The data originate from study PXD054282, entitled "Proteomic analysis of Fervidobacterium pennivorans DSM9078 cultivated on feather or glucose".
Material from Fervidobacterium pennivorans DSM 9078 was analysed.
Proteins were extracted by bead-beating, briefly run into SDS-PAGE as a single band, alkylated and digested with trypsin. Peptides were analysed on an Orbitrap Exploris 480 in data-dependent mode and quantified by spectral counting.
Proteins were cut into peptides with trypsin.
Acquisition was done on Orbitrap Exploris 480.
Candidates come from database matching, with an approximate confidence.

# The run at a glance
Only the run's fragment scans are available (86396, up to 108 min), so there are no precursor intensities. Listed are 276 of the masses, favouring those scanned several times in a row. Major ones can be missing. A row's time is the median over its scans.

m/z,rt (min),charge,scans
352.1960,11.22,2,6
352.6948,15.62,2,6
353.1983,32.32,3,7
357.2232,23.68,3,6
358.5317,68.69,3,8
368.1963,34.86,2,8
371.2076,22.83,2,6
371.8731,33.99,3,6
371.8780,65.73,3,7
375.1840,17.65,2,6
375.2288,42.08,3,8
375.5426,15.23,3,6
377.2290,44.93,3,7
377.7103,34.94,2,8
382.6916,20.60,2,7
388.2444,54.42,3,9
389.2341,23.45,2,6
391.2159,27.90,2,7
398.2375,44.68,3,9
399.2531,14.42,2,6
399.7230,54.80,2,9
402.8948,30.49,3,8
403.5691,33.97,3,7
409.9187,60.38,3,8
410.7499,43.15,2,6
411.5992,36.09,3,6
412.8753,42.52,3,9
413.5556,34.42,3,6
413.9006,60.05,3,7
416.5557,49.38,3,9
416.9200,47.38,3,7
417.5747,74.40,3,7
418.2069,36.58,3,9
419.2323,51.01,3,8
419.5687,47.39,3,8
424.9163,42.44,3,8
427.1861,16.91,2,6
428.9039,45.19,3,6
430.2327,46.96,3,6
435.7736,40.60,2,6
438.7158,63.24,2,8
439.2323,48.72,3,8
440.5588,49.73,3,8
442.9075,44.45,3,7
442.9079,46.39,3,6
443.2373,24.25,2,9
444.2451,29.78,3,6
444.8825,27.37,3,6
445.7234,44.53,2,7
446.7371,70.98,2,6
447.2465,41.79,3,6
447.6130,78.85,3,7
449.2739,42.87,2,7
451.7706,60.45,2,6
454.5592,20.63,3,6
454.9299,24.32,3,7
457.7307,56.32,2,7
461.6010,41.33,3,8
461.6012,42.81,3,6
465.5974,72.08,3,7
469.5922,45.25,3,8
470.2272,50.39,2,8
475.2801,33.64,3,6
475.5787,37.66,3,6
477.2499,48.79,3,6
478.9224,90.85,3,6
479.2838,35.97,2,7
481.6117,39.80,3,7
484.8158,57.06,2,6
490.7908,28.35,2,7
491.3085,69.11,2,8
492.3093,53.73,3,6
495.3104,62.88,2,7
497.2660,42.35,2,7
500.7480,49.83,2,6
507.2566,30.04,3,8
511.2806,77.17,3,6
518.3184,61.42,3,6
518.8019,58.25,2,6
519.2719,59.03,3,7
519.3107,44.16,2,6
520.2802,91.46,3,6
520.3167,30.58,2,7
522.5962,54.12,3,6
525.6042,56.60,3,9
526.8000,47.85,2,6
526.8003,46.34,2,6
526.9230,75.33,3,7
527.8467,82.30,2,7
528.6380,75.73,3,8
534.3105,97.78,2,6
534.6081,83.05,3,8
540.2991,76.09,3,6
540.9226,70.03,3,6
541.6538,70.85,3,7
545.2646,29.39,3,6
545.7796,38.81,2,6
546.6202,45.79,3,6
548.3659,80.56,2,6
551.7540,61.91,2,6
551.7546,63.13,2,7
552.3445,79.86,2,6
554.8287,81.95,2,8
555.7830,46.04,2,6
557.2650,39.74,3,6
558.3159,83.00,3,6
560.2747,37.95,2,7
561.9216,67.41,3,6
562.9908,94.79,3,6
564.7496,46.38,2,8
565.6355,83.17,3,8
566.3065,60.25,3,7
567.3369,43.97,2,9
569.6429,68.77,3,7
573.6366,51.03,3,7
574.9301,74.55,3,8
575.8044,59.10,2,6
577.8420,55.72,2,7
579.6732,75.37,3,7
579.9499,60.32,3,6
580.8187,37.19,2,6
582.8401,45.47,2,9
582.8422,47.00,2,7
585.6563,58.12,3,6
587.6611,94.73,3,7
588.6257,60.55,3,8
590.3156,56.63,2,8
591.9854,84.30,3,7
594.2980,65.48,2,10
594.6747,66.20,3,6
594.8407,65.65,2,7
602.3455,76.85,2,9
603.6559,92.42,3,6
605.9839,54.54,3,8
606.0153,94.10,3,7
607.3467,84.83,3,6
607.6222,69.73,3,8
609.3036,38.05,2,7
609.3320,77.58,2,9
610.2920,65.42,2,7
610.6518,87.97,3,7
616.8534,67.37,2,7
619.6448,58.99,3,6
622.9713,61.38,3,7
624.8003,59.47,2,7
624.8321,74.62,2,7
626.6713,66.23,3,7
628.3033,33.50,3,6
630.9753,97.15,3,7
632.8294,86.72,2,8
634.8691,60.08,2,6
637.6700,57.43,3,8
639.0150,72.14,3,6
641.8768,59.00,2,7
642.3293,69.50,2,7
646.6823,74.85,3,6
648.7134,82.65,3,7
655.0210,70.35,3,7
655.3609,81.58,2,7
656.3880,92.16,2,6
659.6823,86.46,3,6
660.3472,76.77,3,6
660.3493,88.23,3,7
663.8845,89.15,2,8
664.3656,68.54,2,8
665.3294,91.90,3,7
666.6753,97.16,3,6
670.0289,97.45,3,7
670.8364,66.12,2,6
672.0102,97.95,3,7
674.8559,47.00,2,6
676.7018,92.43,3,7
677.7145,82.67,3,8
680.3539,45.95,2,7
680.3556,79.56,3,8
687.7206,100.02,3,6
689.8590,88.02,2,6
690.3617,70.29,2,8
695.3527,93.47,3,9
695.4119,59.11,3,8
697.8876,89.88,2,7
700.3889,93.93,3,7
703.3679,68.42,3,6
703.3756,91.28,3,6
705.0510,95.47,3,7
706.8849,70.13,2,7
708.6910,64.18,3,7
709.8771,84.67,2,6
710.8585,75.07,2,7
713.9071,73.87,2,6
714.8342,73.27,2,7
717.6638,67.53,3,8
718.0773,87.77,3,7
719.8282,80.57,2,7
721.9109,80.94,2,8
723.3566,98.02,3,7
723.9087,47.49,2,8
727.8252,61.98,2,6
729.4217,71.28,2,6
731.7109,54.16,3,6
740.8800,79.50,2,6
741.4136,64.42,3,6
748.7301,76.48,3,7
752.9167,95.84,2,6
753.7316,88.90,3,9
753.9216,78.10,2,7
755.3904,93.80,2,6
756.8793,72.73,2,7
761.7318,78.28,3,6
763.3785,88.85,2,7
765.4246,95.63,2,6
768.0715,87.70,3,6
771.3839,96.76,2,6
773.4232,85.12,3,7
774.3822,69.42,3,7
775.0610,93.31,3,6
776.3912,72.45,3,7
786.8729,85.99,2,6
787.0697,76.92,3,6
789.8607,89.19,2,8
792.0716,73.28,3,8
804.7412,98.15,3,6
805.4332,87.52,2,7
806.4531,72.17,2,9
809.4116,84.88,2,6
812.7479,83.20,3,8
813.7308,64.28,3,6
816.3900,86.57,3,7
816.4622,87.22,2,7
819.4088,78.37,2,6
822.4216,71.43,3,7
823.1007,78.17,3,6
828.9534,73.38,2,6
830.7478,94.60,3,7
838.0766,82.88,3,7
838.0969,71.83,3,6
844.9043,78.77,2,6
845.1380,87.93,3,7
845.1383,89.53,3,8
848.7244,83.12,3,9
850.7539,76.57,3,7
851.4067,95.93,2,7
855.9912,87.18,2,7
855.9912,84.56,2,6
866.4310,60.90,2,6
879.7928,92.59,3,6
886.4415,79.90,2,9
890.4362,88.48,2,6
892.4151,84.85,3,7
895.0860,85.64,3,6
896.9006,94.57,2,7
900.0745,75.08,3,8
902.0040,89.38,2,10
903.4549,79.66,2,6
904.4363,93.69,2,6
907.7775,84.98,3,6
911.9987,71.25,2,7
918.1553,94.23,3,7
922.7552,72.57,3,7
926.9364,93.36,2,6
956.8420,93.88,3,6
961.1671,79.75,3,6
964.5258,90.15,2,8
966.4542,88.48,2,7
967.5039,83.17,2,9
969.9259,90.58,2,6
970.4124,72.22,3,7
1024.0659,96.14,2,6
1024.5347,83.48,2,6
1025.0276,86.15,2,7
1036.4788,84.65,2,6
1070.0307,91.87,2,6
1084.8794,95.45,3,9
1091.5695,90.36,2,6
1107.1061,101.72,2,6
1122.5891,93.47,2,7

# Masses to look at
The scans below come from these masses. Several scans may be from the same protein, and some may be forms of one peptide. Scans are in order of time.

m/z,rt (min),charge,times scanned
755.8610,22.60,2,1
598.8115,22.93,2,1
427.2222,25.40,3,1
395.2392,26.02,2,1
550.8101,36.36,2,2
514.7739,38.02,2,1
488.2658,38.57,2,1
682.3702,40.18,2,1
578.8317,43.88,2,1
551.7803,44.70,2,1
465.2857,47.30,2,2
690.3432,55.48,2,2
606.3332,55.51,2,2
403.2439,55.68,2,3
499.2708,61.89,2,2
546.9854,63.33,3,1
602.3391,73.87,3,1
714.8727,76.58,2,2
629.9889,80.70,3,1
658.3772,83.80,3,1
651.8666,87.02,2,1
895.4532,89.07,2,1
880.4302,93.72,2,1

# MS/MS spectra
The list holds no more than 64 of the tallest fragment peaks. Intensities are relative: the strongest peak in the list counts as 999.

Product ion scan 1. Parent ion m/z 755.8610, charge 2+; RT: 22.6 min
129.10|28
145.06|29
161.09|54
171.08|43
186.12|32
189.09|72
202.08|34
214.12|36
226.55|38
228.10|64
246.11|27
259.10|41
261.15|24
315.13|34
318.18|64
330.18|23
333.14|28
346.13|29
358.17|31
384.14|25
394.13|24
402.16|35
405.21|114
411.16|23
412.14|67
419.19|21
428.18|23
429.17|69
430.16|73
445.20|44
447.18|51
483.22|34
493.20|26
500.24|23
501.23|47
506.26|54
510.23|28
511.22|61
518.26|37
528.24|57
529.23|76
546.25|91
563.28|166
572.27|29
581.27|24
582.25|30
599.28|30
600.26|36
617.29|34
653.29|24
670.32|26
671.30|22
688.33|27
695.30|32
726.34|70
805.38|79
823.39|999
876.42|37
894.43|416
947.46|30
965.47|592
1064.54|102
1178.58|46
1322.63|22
Sequence: TSGSNVAAPYGTSGGGK
Posterior probability: 99%
Ions assigned: 261.15 y3+ | 318.18 y4+ | 405.21 y5+ | 506.26 y6+ | 563.28 y7+ | 726.34 y8+ | 823.39 y9+ | 894.43 y10+ | 965.47 y11+ | 1064.54 y12+ | 1178.58 y13+ | 1322.63 y15+ | 189.09 b2+ | 246.11 b3+ | 333.14 b4+ | 447.18 b5+ | 546.25 b6+ | 617.29 b7+ | 688.33 b8+ | 129.10 y1-H2O+ | 186.12 y2-H2O+ | 805.38 y9-H2O+ | 876.42 y10-H2O+ | 947.46 y11-H2O+ | 171.08 b2-H2O+ | 228.10 b3-H2O+ | 315.13 b4-H2O+ | 429.17 b5-H2O+ | 430.16 b5-NH3+ | 528.24 b6-H2O+ | 529.23 b6-NH3+ | 599.28 b7-H2O+ | 600.26 b7-NH3+ | 670.32 b8-H2O+ | 671.30 b8-NH3+ | 161.09 a2+ | 518.26 a6+ | 145.06 int. SG | 202.08 int. SN | 214.12 int. NV | 259.10 int. GSN | 346.13 int. SGSN | 358.17 int. GSNV | 419.19 int. PYGT

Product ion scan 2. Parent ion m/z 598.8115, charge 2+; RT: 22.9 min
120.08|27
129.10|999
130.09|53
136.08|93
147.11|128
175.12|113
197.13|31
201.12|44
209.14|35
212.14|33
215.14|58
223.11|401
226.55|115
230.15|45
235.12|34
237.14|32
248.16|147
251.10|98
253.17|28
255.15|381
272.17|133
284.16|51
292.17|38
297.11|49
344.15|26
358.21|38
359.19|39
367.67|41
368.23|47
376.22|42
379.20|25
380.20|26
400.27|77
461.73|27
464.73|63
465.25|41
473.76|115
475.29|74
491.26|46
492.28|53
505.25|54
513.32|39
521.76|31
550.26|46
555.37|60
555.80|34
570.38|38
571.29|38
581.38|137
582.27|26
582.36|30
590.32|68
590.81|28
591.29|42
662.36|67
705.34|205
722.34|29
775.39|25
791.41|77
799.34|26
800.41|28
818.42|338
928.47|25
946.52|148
Sequence: SYKIDDVQTK
Posterior probability: 99%
Ions assigned: 147.11 y1+ | 248.16 y2+ | 376.22 y3+ | 475.29 y4+ | 590.32 y5+ | 705.34 y6+ | 818.42 y7+ | 946.52 y8+ | 473.76 y8++ | 251.10 b2+ | 379.20 b3+ | 492.28 b4+ | 722.34 b6+ | 129.10 y1-H2O+ | 130.09 y1-NH3+ | 230.15 y2-H2O+ | 358.21 y3-H2O+ | 359.19 y3-NH3+ | 800.41 y7-H2O+ | 465.25 y8-NH3++ | 223.11 a2+ | 344.15 int. IDD | 136.08 imm Y

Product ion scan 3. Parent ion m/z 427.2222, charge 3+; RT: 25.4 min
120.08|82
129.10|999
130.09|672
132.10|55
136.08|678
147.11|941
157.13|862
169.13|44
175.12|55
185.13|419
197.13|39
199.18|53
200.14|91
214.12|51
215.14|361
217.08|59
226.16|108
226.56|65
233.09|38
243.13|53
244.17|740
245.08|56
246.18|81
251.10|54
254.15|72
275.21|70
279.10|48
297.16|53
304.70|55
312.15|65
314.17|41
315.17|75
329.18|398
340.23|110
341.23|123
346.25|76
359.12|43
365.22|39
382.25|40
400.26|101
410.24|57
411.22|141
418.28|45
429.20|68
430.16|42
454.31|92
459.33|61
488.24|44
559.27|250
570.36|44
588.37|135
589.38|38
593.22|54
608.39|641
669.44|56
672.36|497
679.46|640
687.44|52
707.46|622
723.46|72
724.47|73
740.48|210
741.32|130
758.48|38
Sequence: YDENAVEIAKK
Posterior probability: 99%
Ions assigned: 147.11 y1+ | 275.21 y2+ | 346.25 y3+ | 459.33 y4+ | 588.37 y5+ | 687.44 y6+ | 758.48 y7+ | 279.10 b2+ | 593.22 b5+ | 129.10 y1-H2O+ | 130.09 y1-NH3+ | 570.36 y5-H2O+ | 251.10 a2+ | 314.17 int. EIA | 359.12 int. DEN | 430.16 int. DENA | 136.08 imm Y

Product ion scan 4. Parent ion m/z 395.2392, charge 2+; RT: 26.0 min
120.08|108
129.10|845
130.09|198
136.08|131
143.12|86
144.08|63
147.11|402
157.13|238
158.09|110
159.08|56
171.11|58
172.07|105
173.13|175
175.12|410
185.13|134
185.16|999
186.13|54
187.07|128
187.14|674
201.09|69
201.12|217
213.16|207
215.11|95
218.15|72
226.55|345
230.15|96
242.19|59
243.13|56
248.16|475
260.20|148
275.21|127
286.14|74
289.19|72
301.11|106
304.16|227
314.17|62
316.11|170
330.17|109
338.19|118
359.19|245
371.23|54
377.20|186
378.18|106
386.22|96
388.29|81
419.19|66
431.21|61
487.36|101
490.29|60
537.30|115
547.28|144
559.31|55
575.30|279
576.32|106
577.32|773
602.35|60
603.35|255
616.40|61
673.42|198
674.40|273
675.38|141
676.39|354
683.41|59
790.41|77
Sequence: IVSIETK
Posterior probability: 99%
Ions assigned: 147.11 y1+ | 248.16 y2+ | 377.20 y3+ | 490.29 y4+ | 577.32 y5+ | 676.39 y6+ | 213.16 b2+ | 129.10 y1-H2O+ | 130.09 y1-NH3+ | 230.15 y2-H2O+ | 359.19 y3-H2O+ | 559.31 y5-H2O+ | 185.16 a2+ | 330.17 int. SIE | 431.21 int. SIET

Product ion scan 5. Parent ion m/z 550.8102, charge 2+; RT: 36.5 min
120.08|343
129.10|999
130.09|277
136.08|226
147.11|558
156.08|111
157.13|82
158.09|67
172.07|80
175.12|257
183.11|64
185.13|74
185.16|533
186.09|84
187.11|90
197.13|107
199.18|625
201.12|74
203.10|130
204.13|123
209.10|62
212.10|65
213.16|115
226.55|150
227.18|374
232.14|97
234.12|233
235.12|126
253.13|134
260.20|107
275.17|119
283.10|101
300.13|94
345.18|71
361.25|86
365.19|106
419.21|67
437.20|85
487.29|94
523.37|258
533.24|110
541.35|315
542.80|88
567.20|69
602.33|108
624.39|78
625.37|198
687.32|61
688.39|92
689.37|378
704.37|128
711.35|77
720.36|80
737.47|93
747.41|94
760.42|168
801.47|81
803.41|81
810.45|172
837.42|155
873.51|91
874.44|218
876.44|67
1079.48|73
Sequence: LLANPNIM[Oxidation]AK
Posterior probability: 99%
Ions assigned: 147.11 y1+ | 365.19 y3+ | 689.37 y6+ | 345.18 y6++ | 803.41 y7+ | 874.44 y8+ | 227.18 b2+ | 129.10 y1-H2O+ | 130.09 y1-NH3+ | 201.12 y2-NH3+ | 625.37 y6-CH4SO+ | 810.45 y8-CH4SO+ | 199.18 a2+

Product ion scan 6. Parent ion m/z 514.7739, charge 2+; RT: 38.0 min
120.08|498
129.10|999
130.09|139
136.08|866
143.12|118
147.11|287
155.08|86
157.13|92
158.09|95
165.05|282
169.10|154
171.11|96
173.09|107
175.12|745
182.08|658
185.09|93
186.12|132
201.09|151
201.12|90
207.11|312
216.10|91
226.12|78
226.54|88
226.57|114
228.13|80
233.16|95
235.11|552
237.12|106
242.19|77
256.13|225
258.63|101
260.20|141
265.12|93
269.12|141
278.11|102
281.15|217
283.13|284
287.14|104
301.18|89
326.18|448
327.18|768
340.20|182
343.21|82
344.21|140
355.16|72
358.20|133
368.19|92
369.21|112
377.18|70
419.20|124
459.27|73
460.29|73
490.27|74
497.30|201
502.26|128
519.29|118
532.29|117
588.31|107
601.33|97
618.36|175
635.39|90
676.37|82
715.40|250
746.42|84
Sequence: KLYNVQTY
Posterior probability: 80%
Other contenders: KIYNVQTY 15%
Mass alone cannot separate the I and L versions.
Ions assigned for the first candidate: 182.08 y1+ | 283.13 y2+ | 242.19 b2+ | 519.29 b4+ | 618.36 b5+ | 746.42 b6+ | 265.12 y2-H2O+ | 502.26 b4-NH3+ | 601.33 b5-NH3+ | 377.18 int. YNV | 490.27 int. LYNV | 136.08 imm Y

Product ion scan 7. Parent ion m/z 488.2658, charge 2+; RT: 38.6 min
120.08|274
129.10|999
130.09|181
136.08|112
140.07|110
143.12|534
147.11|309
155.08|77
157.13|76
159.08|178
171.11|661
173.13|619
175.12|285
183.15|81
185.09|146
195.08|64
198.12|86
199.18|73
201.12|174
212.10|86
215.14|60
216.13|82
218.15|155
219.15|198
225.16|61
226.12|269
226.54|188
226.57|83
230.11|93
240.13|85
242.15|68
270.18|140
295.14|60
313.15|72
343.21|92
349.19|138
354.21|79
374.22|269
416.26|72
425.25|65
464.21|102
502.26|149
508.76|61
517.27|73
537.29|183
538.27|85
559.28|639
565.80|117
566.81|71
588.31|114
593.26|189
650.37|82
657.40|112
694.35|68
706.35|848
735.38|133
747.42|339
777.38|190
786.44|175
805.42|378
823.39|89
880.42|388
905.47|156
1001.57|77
Sequence: AVVFGPTER
Posterior probability: 99%
Ions assigned: 175.12 y1+ | 502.26 y4+ | 559.28 y5+ | 706.35 y6+ | 805.42 y7+ | 171.11 b2+ | 270.18 b3+ | 143.12 a2+ | 120.08 imm F
Looks chimeric with: QTTPQKAIEDMAK (3+), giving 147.11 y1+ | 218.15 y2+ | 230.11 b2+ | 349.19 y3+ | 464.21 y4+ | 593.26 y5+ | 777.38 y7+ | 905.47 y8+

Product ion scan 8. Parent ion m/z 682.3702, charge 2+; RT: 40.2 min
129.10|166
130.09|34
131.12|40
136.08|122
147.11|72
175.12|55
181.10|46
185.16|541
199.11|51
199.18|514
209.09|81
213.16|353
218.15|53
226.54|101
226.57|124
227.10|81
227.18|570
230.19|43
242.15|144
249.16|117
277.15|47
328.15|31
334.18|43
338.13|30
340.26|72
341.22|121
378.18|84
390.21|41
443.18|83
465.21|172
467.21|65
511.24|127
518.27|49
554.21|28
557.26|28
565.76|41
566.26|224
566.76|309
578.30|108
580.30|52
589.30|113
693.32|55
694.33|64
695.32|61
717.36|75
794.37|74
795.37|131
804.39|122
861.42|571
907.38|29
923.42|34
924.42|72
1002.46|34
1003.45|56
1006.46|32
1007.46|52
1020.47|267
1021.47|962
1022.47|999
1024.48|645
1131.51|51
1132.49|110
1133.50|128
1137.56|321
Sequence: LIIYGSQAQNTR
Posterior probability: 99%
Ions assigned: 175.12 y1+ | 390.21 y3+ | 518.27 y4+ | 589.30 y5+ | 717.36 y6+ | 804.39 y7+ | 861.42 y8+ | 1024.48 y9+ | 1137.56 y10+ | 227.18 b2+ | 340.26 b3+ | 1006.46 y9-H2O+ | 1007.46 y9-NH3+ | 199.18 a2+ | 334.18 int. IYG | 136.08 imm Y
Looks chimeric with: VLQPETDLSC[Carbamidomethyl]AK (2+), giving 147.11 y1+ | 213.16 b2+ | 218.15 y2+ | 341.22 b3+ | 378.18 y3+ | 465.21 y4+ | 578.30 y5+ | 693.32 y6+ | 794.37 y7+ | 923.42 y8+ | 1020.47 y9+

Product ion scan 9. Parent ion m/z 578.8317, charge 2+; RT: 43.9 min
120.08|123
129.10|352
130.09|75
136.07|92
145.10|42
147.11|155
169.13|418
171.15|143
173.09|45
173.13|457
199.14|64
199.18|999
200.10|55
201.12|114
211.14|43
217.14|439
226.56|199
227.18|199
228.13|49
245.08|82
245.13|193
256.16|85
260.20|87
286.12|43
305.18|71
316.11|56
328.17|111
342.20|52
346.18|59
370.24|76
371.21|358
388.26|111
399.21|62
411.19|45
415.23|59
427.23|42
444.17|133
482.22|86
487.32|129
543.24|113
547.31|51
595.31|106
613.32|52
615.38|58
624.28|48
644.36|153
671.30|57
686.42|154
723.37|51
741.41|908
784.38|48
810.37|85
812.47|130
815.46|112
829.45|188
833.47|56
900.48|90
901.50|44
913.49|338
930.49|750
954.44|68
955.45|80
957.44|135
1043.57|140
Sequence: IIDEAQVQIK
Posterior probability: 99%
Ions assigned: 147.11 y1+ | 260.20 y2+ | 388.26 y3+ | 487.32 y4+ | 615.38 y5+ | 686.42 y6+ | 815.46 y7+ | 930.49 y8+ | 1043.57 y9+ | 227.18 b2+ | 342.20 b3+ | 129.10 y1-H2O+ | 130.09 y1-NH3+ | 370.24 y3-H2O+ | 199.18 a2+ | 316.11 int. DEA | 427.23 int. AQVQ | 444.17 int. DEAQ
Looks chimeric with: LMTAPPSEALK (2+), giving 245.13 b2+ | 346.18 b3+ | 547.31 y5+ | 644.36 y6+ | 741.41 y7+ | 913.49 y9+

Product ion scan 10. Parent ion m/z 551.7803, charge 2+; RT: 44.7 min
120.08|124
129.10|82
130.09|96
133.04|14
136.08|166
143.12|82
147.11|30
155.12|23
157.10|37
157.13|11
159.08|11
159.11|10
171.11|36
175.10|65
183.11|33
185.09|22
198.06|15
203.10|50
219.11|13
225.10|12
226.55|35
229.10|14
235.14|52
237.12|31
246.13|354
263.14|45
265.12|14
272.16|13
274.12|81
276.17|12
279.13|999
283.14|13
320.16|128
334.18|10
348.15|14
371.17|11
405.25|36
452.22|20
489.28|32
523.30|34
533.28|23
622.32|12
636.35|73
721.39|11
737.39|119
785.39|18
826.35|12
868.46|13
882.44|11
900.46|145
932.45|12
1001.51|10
Sequence: TTYTFNVTR
Posterior probability: 99%
Ions assigned: 276.17 y2+ | 489.28 y4+ | 636.35 y5+ | 737.39 y6+ | 900.46 y7+ | 1001.51 y8+ | 203.10 b2+ | 882.44 y7-H2O+ | 185.09 b2-H2O+ | 348.15 b3-H2O+ | 175.10 a2+ | 120.08 imm F | 136.08 imm Y

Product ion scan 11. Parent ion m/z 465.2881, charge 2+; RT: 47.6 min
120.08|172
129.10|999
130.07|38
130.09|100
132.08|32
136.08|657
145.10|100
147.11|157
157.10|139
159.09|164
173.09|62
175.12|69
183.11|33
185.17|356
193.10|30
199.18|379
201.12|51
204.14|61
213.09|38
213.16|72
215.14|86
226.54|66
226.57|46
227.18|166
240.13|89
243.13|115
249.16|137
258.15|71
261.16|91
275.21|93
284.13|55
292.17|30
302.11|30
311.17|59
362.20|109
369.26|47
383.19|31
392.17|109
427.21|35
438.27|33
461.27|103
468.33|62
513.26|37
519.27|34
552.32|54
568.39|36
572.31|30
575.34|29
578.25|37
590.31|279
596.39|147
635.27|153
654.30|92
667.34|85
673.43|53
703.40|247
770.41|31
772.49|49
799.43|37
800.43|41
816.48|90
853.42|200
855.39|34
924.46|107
Sequence: LLIEVTNK
Posterior probability: 99%
Ions assigned: 147.11 y1+ | 261.16 y2+ | 362.20 y3+ | 461.27 y4+ | 590.31 y5+ | 703.40 y6+ | 816.48 y7+ | 227.18 b2+ | 129.10 y1-H2O+ | 130.09 y1-NH3+ | 572.31 y5-H2O+ | 199.18 a2+
Looks chimeric with: IVGVTAWDNYKK (3+), giving 213.16 b2+ | 275.21 y2+ | 438.27 y3+ | 552.32 y4+ | 667.34 y5+ | 853.42 y6+ | 924.46 y7+

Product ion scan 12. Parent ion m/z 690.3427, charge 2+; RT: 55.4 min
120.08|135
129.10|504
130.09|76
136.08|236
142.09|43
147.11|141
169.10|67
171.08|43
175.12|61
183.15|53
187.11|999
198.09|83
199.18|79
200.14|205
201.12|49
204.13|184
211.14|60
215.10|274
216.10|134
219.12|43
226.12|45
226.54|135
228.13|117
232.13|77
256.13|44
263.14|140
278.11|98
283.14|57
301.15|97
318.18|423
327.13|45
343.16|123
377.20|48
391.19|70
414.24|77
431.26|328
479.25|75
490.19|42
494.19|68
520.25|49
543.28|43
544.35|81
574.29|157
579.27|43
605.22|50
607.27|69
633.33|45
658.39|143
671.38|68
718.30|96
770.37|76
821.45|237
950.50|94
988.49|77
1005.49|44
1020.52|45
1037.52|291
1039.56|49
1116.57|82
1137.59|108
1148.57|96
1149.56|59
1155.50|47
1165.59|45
Sequence: DVQSEYNIINGK
Posterior probability: 99%
Ions assigned: 147.11 y1+ | 204.13 y2+ | 318.18 y3+ | 431.26 y4+ | 544.35 y5+ | 658.39 y6+ | 821.45 y7+ | 950.50 y8+ | 1037.52 y9+ | 1165.59 y10+ | 215.10 b2+ | 343.16 b3+ | 129.10 y1-H2O+ | 130.09 y1-NH3+ | 301.15 y3-NH3+ | 414.24 y4-NH3+ | 574.29 y10-H2O++ | 187.11 a2+ | 198.09 int. QS-H2O | 200.14 int. VQ-CO | 216.10 int. QS | 228.13 int. VQ | 278.11 int. YN | 494.19 int. SEYN | 136.08 imm Y

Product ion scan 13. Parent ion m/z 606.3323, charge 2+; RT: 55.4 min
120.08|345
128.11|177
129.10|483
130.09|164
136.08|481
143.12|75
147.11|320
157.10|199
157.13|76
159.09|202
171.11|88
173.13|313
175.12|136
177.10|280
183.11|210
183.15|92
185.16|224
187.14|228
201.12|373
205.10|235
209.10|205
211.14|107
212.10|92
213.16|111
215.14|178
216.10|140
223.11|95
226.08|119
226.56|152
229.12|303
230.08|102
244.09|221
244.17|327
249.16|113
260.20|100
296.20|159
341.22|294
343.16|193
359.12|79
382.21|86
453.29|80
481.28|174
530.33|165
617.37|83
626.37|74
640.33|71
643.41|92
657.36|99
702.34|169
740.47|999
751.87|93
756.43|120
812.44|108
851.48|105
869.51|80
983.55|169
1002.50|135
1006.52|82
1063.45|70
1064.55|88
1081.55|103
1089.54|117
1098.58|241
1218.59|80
Sequence: IDNEPLGNVIK
Posterior probability: 99%
Ions assigned: 147.11 y1+ | 260.20 y2+ | 530.33 y5+ | 643.41 y6+ | 740.47 y7+ | 869.51 y8+ | 983.55 y9+ | 1098.58 y10+ | 229.12 b2+ | 343.16 b3+ | 129.10 y1-H2O+ | 130.09 y1-NH3+ | 1081.55 y10-NH3+ | 201.12 a2+ | 359.12 int. DNE | 382.21 int. PLGN | 481.28 int. PLGNV
Looks chimeric with: VTLVANENYWREPPK (3+), giving 244.17 y2+ | 341.22 y3+ | 626.37 y5+ | 812.44 y6+ | 1089.54 y8+ | 1218.59 y9+

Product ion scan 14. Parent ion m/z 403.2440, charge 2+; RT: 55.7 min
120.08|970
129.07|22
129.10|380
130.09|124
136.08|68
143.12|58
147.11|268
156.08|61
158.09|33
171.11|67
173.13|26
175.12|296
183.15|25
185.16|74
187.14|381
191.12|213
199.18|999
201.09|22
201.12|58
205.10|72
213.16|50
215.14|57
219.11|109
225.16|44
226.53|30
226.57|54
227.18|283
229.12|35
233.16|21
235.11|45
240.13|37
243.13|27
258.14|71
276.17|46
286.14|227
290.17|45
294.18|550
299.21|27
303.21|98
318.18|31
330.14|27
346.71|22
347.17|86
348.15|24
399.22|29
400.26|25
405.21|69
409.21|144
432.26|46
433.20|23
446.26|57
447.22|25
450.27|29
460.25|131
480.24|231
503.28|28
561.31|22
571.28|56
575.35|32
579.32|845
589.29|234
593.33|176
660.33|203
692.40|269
Sequence: LLVADFK
Posterior probability: 99%
Ions assigned: 147.11 y1+ | 294.18 y2+ | 409.21 y3+ | 480.24 y4+ | 579.32 y5+ | 692.40 y6+ | 346.71 y6++ | 227.18 b2+ | 129.10 y1-H2O+ | 130.09 y1-NH3+ | 561.31 y5-H2O+ | 199.18 a2+ | 143.12 int. VA-CO | 171.11 int. VA | 185.16 int. LV-CO | 213.16 int. LV | 286.14 int. VAD | 399.22 int. LVAD | 120.08 imm F

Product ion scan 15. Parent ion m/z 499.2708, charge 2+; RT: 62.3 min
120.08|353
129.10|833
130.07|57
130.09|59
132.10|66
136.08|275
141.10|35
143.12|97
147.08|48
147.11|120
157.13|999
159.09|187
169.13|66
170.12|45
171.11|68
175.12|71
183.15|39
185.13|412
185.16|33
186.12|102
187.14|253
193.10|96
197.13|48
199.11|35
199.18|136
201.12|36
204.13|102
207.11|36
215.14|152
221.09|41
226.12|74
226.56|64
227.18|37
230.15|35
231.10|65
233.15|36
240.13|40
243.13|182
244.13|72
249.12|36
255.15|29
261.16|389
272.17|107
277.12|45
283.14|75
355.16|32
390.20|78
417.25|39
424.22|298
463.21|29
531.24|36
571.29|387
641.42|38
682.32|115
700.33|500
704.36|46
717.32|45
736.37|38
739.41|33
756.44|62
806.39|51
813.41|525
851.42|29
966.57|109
Sequence: ALIEFYGGK
Posterior probability: 99%
Ions assigned: 147.11 y1+ | 204.13 y2+ | 261.16 y3+ | 424.22 y4+ | 571.29 y5+ | 700.33 y6+ | 813.41 y7+ | 185.13 b2+ | 851.42 b8+ | 129.10 y1-H2O+ | 130.09 y1-NH3+ | 186.12 y2-H2O+ | 244.13 y3-NH3+ | 682.32 y6-H2O+ | 157.13 a2+ | 193.10 int. YG-CO | 199.18 int. LI-CO | 215.14 int. IE-CO | 221.09 int. YG | 227.18 int. LI | 243.13 int. IE | 249.12 int. EF-CO | 277.12 int. EF | 390.20 int. IEF | 120.08 imm F | 136.08 imm Y

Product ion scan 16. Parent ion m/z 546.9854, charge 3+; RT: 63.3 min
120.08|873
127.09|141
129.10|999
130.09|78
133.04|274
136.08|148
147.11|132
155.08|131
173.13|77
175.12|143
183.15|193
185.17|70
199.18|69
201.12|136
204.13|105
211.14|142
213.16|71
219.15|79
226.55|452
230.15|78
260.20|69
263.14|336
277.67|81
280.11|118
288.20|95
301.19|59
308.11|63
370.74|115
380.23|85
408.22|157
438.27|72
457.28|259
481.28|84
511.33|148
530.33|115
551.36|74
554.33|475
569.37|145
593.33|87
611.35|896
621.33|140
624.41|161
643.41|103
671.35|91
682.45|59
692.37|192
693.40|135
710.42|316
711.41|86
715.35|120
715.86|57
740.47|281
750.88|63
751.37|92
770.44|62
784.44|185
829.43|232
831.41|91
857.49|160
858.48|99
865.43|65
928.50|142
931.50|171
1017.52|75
Against scan 13, this peptide measures about 427.28 Da heavier. Shared peaks include scan 13's y1+, y2+, y5+, y6+ and y7+. Moved by the same mass: scan 13's b3+ to 770.44 (b7+ here).
Sequence: ISVKIDNEPLGNVIK
Posterior probability: 90%
Ions assigned: 147.11 y1+ | 260.20 y2+ | 530.33 y5+ | 643.41 y6+ | 740.47 y7+ | 370.74 y7++ | 201.12 b2+ | 770.44 b7+ | 129.10 y1-H2O+ | 130.09 y1-NH3+ | 711.41 y13-NH3++ | 173.13 a2+
Looks chimeric with: TKAPIIC[Carbamidomethyl]FVGPPGVGK (3+), giving 204.13 y2+ | 230.15 b2+ | 301.19 b3+ | 457.28 y5+ | 511.33 b5+ | 554.33 y6+ | 611.35 y7+ | 624.41 b6+ | 710.42 y8+ | 784.44 b7+ | 857.49 y9+ | 1017.52 y10+

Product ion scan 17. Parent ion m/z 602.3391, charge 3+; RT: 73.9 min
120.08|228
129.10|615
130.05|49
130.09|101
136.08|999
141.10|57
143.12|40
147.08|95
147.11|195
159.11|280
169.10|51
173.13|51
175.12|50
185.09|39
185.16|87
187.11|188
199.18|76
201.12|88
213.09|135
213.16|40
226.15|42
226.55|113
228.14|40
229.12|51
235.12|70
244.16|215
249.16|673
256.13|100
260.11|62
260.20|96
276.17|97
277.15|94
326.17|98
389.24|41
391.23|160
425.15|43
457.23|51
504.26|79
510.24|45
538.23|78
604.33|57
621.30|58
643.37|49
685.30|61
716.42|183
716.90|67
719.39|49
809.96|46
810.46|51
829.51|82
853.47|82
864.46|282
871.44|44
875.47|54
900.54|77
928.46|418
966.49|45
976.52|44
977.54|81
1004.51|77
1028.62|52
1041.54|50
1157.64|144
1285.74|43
Sequence: VSSVFKEQAILVDELK
Posterior probability: 99%
Ions assigned: 147.11 y1+ | 260.20 y2+ | 389.24 y3+ | 716.42 y6+ | 829.51 y7+ | 900.54 y8+ | 1157.64 y10+ | 1285.74 y11+ | 643.37 y11++ | 716.90 y12++ | 809.96 y14++ | 853.47 y15++ | 187.11 b2+ | 976.52 b9+ | 129.10 y1-H2O+ | 130.09 y1-NH3+ | 169.10 b2-H2O+ | 256.13 b3-H2O+ | 159.11 a2+ | 120.08 imm F | 810.46 y14++ isotope
Looks chimeric with: YLGGM[Oxidation]YIFPK (2+), giving 244.16 y2+ | 277.15 b2+ | 391.23 y3+ | 871.44 y7+ | 928.46 y8+ | 1041.54 y9+

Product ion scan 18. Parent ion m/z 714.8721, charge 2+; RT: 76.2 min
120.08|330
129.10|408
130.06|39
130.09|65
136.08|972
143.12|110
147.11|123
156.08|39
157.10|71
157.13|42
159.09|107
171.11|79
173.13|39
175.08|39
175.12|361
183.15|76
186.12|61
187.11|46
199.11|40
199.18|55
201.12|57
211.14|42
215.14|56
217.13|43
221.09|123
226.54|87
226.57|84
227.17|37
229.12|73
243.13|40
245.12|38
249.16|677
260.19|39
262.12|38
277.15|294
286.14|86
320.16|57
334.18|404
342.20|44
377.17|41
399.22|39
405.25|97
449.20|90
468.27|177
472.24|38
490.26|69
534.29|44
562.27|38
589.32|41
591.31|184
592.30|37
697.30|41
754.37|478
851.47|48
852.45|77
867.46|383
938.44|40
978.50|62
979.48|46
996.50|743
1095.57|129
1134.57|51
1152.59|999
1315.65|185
Sequence: IYGVEIYTLSDR
Posterior probability: 99%
Ions assigned: 175.12 y1+ | 490.26 y4+ | 591.31 y5+ | 754.37 y6+ | 867.46 y7+ | 996.50 y8+ | 1095.57 y9+ | 1152.59 y10+ | 1315.65 y11+ | 277.15 b2+ | 334.18 b3+ | 978.50 y8-H2O+ | 979.48 y8-NH3+ | 1134.57 y10-H2O+ | 249.16 a2+ | 129.10 int. GV-CO | 157.10 int. GV | 173.13 int. LS-CO | 201.12 int. LS | 215.14 int. TL | 221.09 int. YG | 229.12 int. VE | 243.13 int. EI | 286.14 int. GVE | 320.16 int. YGV | 342.20 int. VEI | 449.20 int. YGVE | 136.08 imm Y

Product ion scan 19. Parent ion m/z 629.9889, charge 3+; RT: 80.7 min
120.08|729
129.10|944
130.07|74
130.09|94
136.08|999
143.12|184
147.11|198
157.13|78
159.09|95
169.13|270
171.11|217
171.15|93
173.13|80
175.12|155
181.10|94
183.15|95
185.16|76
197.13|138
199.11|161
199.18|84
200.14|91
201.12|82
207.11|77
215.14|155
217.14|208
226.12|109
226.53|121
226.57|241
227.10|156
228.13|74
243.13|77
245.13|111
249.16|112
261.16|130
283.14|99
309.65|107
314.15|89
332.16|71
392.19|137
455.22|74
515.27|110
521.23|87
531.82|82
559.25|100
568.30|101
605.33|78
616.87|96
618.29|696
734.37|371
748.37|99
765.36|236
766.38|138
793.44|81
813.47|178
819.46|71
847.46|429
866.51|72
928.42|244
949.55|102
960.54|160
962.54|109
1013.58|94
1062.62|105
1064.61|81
Sequence: KVYDVEIIYFPEMNK
Posterior probability: 99%
Ions assigned: 147.11 y1+ | 261.16 y2+ | 392.19 y3+ | 521.23 y4+ | 618.29 y5+ | 309.65 y5++ | 765.36 y6+ | 928.42 y7+ | 605.33 b5+ | 734.37 b6+ | 847.46 b7+ | 960.54 b8+ | 129.10 y1-H2O+ | 130.09 y1-NH3+ | 819.46 a7+ | 199.11 int. PE-CO | 215.14 int. EI-CO | 227.10 int. PE | 243.13 int. EI | 245.13 int. FP | 120.08 imm F | 136.08 imm Y

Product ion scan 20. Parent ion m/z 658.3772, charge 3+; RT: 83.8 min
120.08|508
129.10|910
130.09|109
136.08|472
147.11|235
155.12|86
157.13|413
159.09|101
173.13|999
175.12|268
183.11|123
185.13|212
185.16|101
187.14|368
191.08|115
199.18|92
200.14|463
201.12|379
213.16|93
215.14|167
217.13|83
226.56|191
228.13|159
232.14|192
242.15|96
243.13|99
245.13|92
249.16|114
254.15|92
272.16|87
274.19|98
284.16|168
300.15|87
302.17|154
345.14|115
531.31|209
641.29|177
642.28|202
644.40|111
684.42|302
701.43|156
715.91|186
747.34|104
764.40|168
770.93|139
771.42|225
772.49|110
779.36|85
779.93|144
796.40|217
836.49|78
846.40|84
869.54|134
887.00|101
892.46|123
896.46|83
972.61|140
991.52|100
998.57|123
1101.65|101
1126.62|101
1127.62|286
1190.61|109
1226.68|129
Sequence: SLTIQTDLESLKLPSSLK
Posterior probability: 99%
Ions assigned: 147.11 y1+ | 531.31 y5+ | 644.40 y6+ | 772.49 y7+ | 972.61 y9+ | 1101.65 y10+ | 715.91 y13++ | 779.93 y14++ | 836.49 y15++ | 887.00 y16++ | 201.12 b2+ | 302.17 b3+ | 129.10 y1-H2O+ | 130.09 y1-NH3+ | 770.93 y14-H2O++ | 771.42 y14-NH3++ | 183.11 b2-H2O+ | 284.16 b3-H2O+ | 173.13 a2+ | 345.14 int. QTD
Looks chimeric with: ALSISM[Oxidation]MVEEGKPIIWR (3+), giving 175.12 y1+ | 185.13 b2+ | 272.16 b3+ | 684.42 y5+ | 869.54 y7+ | 998.57 y8+ | 1127.62 y9+ | 1226.68 y10+

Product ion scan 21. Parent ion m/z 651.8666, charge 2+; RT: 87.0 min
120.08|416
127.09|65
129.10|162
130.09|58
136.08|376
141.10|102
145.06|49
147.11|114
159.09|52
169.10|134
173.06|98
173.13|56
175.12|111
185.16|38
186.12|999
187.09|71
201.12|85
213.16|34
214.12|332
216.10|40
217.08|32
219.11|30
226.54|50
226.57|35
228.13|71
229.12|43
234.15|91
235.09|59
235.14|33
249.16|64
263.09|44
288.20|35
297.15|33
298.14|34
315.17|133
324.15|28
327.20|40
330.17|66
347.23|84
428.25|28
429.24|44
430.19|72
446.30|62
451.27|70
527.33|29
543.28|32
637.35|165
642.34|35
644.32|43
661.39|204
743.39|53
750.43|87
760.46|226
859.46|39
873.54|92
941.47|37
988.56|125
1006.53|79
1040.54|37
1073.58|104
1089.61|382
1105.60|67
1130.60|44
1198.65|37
Sequence: NVTDIVSQVLSK
Posterior probability: 99%
Ions assigned: 147.11 y1+ | 234.15 y2+ | 347.23 y3+ | 446.30 y4+ | 661.39 y6+ | 760.46 y7+ | 873.54 y8+ | 988.56 y9+ | 1089.61 y10+ | 214.12 b2+ | 315.17 b3+ | 543.28 b5+ | 642.34 b6+ | 129.10 y1-H2O+ | 130.09 y1-NH3+ | 297.15 b3-H2O+ | 298.14 b3-NH3+ | 186.12 a2+ | 173.13 int. VT-CO | 185.16 int. IV-CO | 201.12 int. VT | 213.16 int. IV | 216.10 int. SQ | 217.08 int. TD | 228.13 int. QV | 229.12 int. DI | 330.17 int. TDI | 428.25 int. IVSQ | 429.24 int. VTDI

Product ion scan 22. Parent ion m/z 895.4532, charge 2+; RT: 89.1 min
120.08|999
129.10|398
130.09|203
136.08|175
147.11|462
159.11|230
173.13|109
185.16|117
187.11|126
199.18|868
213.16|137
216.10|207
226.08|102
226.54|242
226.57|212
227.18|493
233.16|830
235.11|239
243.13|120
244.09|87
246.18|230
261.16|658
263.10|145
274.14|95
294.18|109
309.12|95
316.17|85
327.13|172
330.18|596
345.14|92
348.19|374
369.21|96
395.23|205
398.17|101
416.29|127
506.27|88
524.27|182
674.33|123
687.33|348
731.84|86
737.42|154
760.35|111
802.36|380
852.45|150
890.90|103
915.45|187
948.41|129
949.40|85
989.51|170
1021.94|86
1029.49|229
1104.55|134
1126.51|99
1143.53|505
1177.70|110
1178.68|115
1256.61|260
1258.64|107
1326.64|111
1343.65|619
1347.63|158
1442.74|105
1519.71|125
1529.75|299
Sequence: IFSVSLNNIDYETFK
Posterior probability: 99%
Ions assigned: 147.11 y1+ | 294.18 y2+ | 395.23 y3+ | 524.27 y4+ | 687.33 y5+ | 802.36 y6+ | 915.45 y7+ | 1029.49 y8+ | 1143.53 y9+ | 1256.61 y10+ | 1343.65 y11+ | 1529.75 y13+ | 261.16 b2+ | 348.19 b3+ | 129.10 y1-H2O+ | 130.09 y1-NH3+ | 1126.51 y9-NH3+ | 330.18 b3-H2O+ | 233.16 a2+ | 159.11 int. SV-CO | 187.11 int. SV | 235.11 int. FS | 274.14 int. SVS | 120.08 imm F | 136.08 imm Y

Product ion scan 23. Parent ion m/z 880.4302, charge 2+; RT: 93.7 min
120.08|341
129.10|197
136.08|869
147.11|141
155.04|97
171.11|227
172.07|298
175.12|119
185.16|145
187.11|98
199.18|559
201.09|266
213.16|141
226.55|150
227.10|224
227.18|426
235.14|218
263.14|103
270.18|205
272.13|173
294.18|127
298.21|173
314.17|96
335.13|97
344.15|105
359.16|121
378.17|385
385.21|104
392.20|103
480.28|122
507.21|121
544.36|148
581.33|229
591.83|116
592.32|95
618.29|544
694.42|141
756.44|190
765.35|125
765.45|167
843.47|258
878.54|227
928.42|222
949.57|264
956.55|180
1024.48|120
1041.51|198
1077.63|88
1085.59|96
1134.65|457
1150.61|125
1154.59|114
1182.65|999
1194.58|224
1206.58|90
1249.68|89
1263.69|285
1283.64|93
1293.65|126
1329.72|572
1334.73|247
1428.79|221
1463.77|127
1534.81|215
Against scan 19, this peptide measures about 128.10 Da lighter. The peaks in common include scan 19's y1+, y3+, y5+, y6+ and y7+.
Sequence: VYDVEIIYFPEMNK
Posterior probability: 99%
Ions assigned: 147.11 y1+ | 392.20 y3+ | 618.29 y5+ | 765.35 y6+ | 928.42 y7+ | 1041.51 y8+ | 1154.59 y9+ | 1283.64 y10+ | 263.14 b2+ | 378.17 b3+ | 129.10 y1-H2O+ | 1024.48 y8-NH3+ | 235.14 a2+ | 344.15 int. DVE | 507.21 int. YDVE | 120.08 imm F | 136.08 imm Y
Looks chimeric with: LIAEAEGQALAITSVFK (2+), giving 227.18 b2+ | 294.18 y2+ | 298.21 b3+ | 480.28 y4+ | 581.33 y5+ | 694.42 y6+ | 765.45 y7+ | 878.54 y8+ | 949.57 y9+ | 1077.63 y10+ | 1134.65 y11+ | 1263.69 y12+ | 1334.73 y13+ | 1463.77 y14+ | 1534.81 y15+

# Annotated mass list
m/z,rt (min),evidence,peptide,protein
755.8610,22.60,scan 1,TSGSNVAAPYGTSGGGK,"Type II secretory pathway, component PulD (H9UDZ1)"
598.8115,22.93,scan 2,SYKIDDVQTK,"Type II secretory pathway, component PulD (H9UDZ1)"
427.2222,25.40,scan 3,YDENAVEIAKK,"Type II secretory pathway, component PulD (H9UDZ1)"
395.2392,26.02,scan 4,IVSIETK,"Type II secretory pathway, component PulD (H9UDZ1)"
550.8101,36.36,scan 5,LLANPNIM[Oxidation]AK,"Type II secretory pathway, component PulD (H9UDZ1)"
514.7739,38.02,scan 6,KLYNVQTY (I or L uncertain),"Type II secretory pathway, component PulD (H9UDZ1)"
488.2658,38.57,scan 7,AVVFGPTER,"Type II secretory pathway, component PulD (H9UDZ1)"
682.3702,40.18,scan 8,LIIYGSQAQNTR,"Type II secretory pathway, component PulD (H9UDZ1)"
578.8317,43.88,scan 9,IIDEAQVQIK,"Type II secretory pathway, component PulD (H9UDZ1)"
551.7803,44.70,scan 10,TTYTFNVTR,"Type II secretory pathway, component PulD (H9UDZ1)"
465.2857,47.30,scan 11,LLIEVTNK,"Type II secretory pathway, component PulD (H9UDZ1)"
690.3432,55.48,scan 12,DVQSEYNIINGK,"Type II secretory pathway, component PulD (H9UDZ1)"
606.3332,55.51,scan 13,IDNEPLGNVIK,"Type II secretory pathway, component PulD (H9UDZ1)"
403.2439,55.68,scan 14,LLVADFK,"Type II secretory pathway, component PulD (H9UDZ1)"
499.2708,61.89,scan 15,ALIEFYGGK,"Type II secretory pathway, component PulD (H9UDZ1)"
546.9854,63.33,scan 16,ISVKIDNEPLGNVIK,"Type II secretory pathway, component PulD (H9UDZ1)"
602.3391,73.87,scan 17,VSSVFKEQAILVDELK,"Type II secretory pathway, component PulD (H9UDZ1)"
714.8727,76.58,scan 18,IYGVEIYTLSDR,"Type II secretory pathway, component PulD (H9UDZ1)"
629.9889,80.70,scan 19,KVYDVEIIYFPEMNK,"Type II secretory pathway, component PulD (H9UDZ1)"
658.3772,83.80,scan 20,SLTIQTDLESLKLPSSLK,"Type II secretory pathway, component PulD (H9UDZ1)"
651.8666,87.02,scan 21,NVTDIVSQVLSK,"Type II secretory pathway, component PulD (H9UDZ1)"
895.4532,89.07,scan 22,IFSVSLNNIDYETFK,"Type II secretory pathway, component PulD (H9UDZ1)"
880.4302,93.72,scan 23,VYDVEIIYFPEMNK,"Type II secretory pathway, component PulD (H9UDZ1)"

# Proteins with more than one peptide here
- Scans 1, 2, 3, 4, 5, 6, 7, 8, 9, 10, 11, 12, 13, 14, 15, 16, 17, 18, 19, 20, 21, 22 and 23: 23 peptides of Type II secretory pathway, component PulD (Ferpe_1676, H9UDZ1). These scans cover residues 568-602, 631-654, 664-681, 747-754, 837-856, 865-880, 887-893, 954-965, 969-993, 1029-1043, 1106-1114, 1121-1129, 1164-1170 and 1220-1256 of its 1395 residues.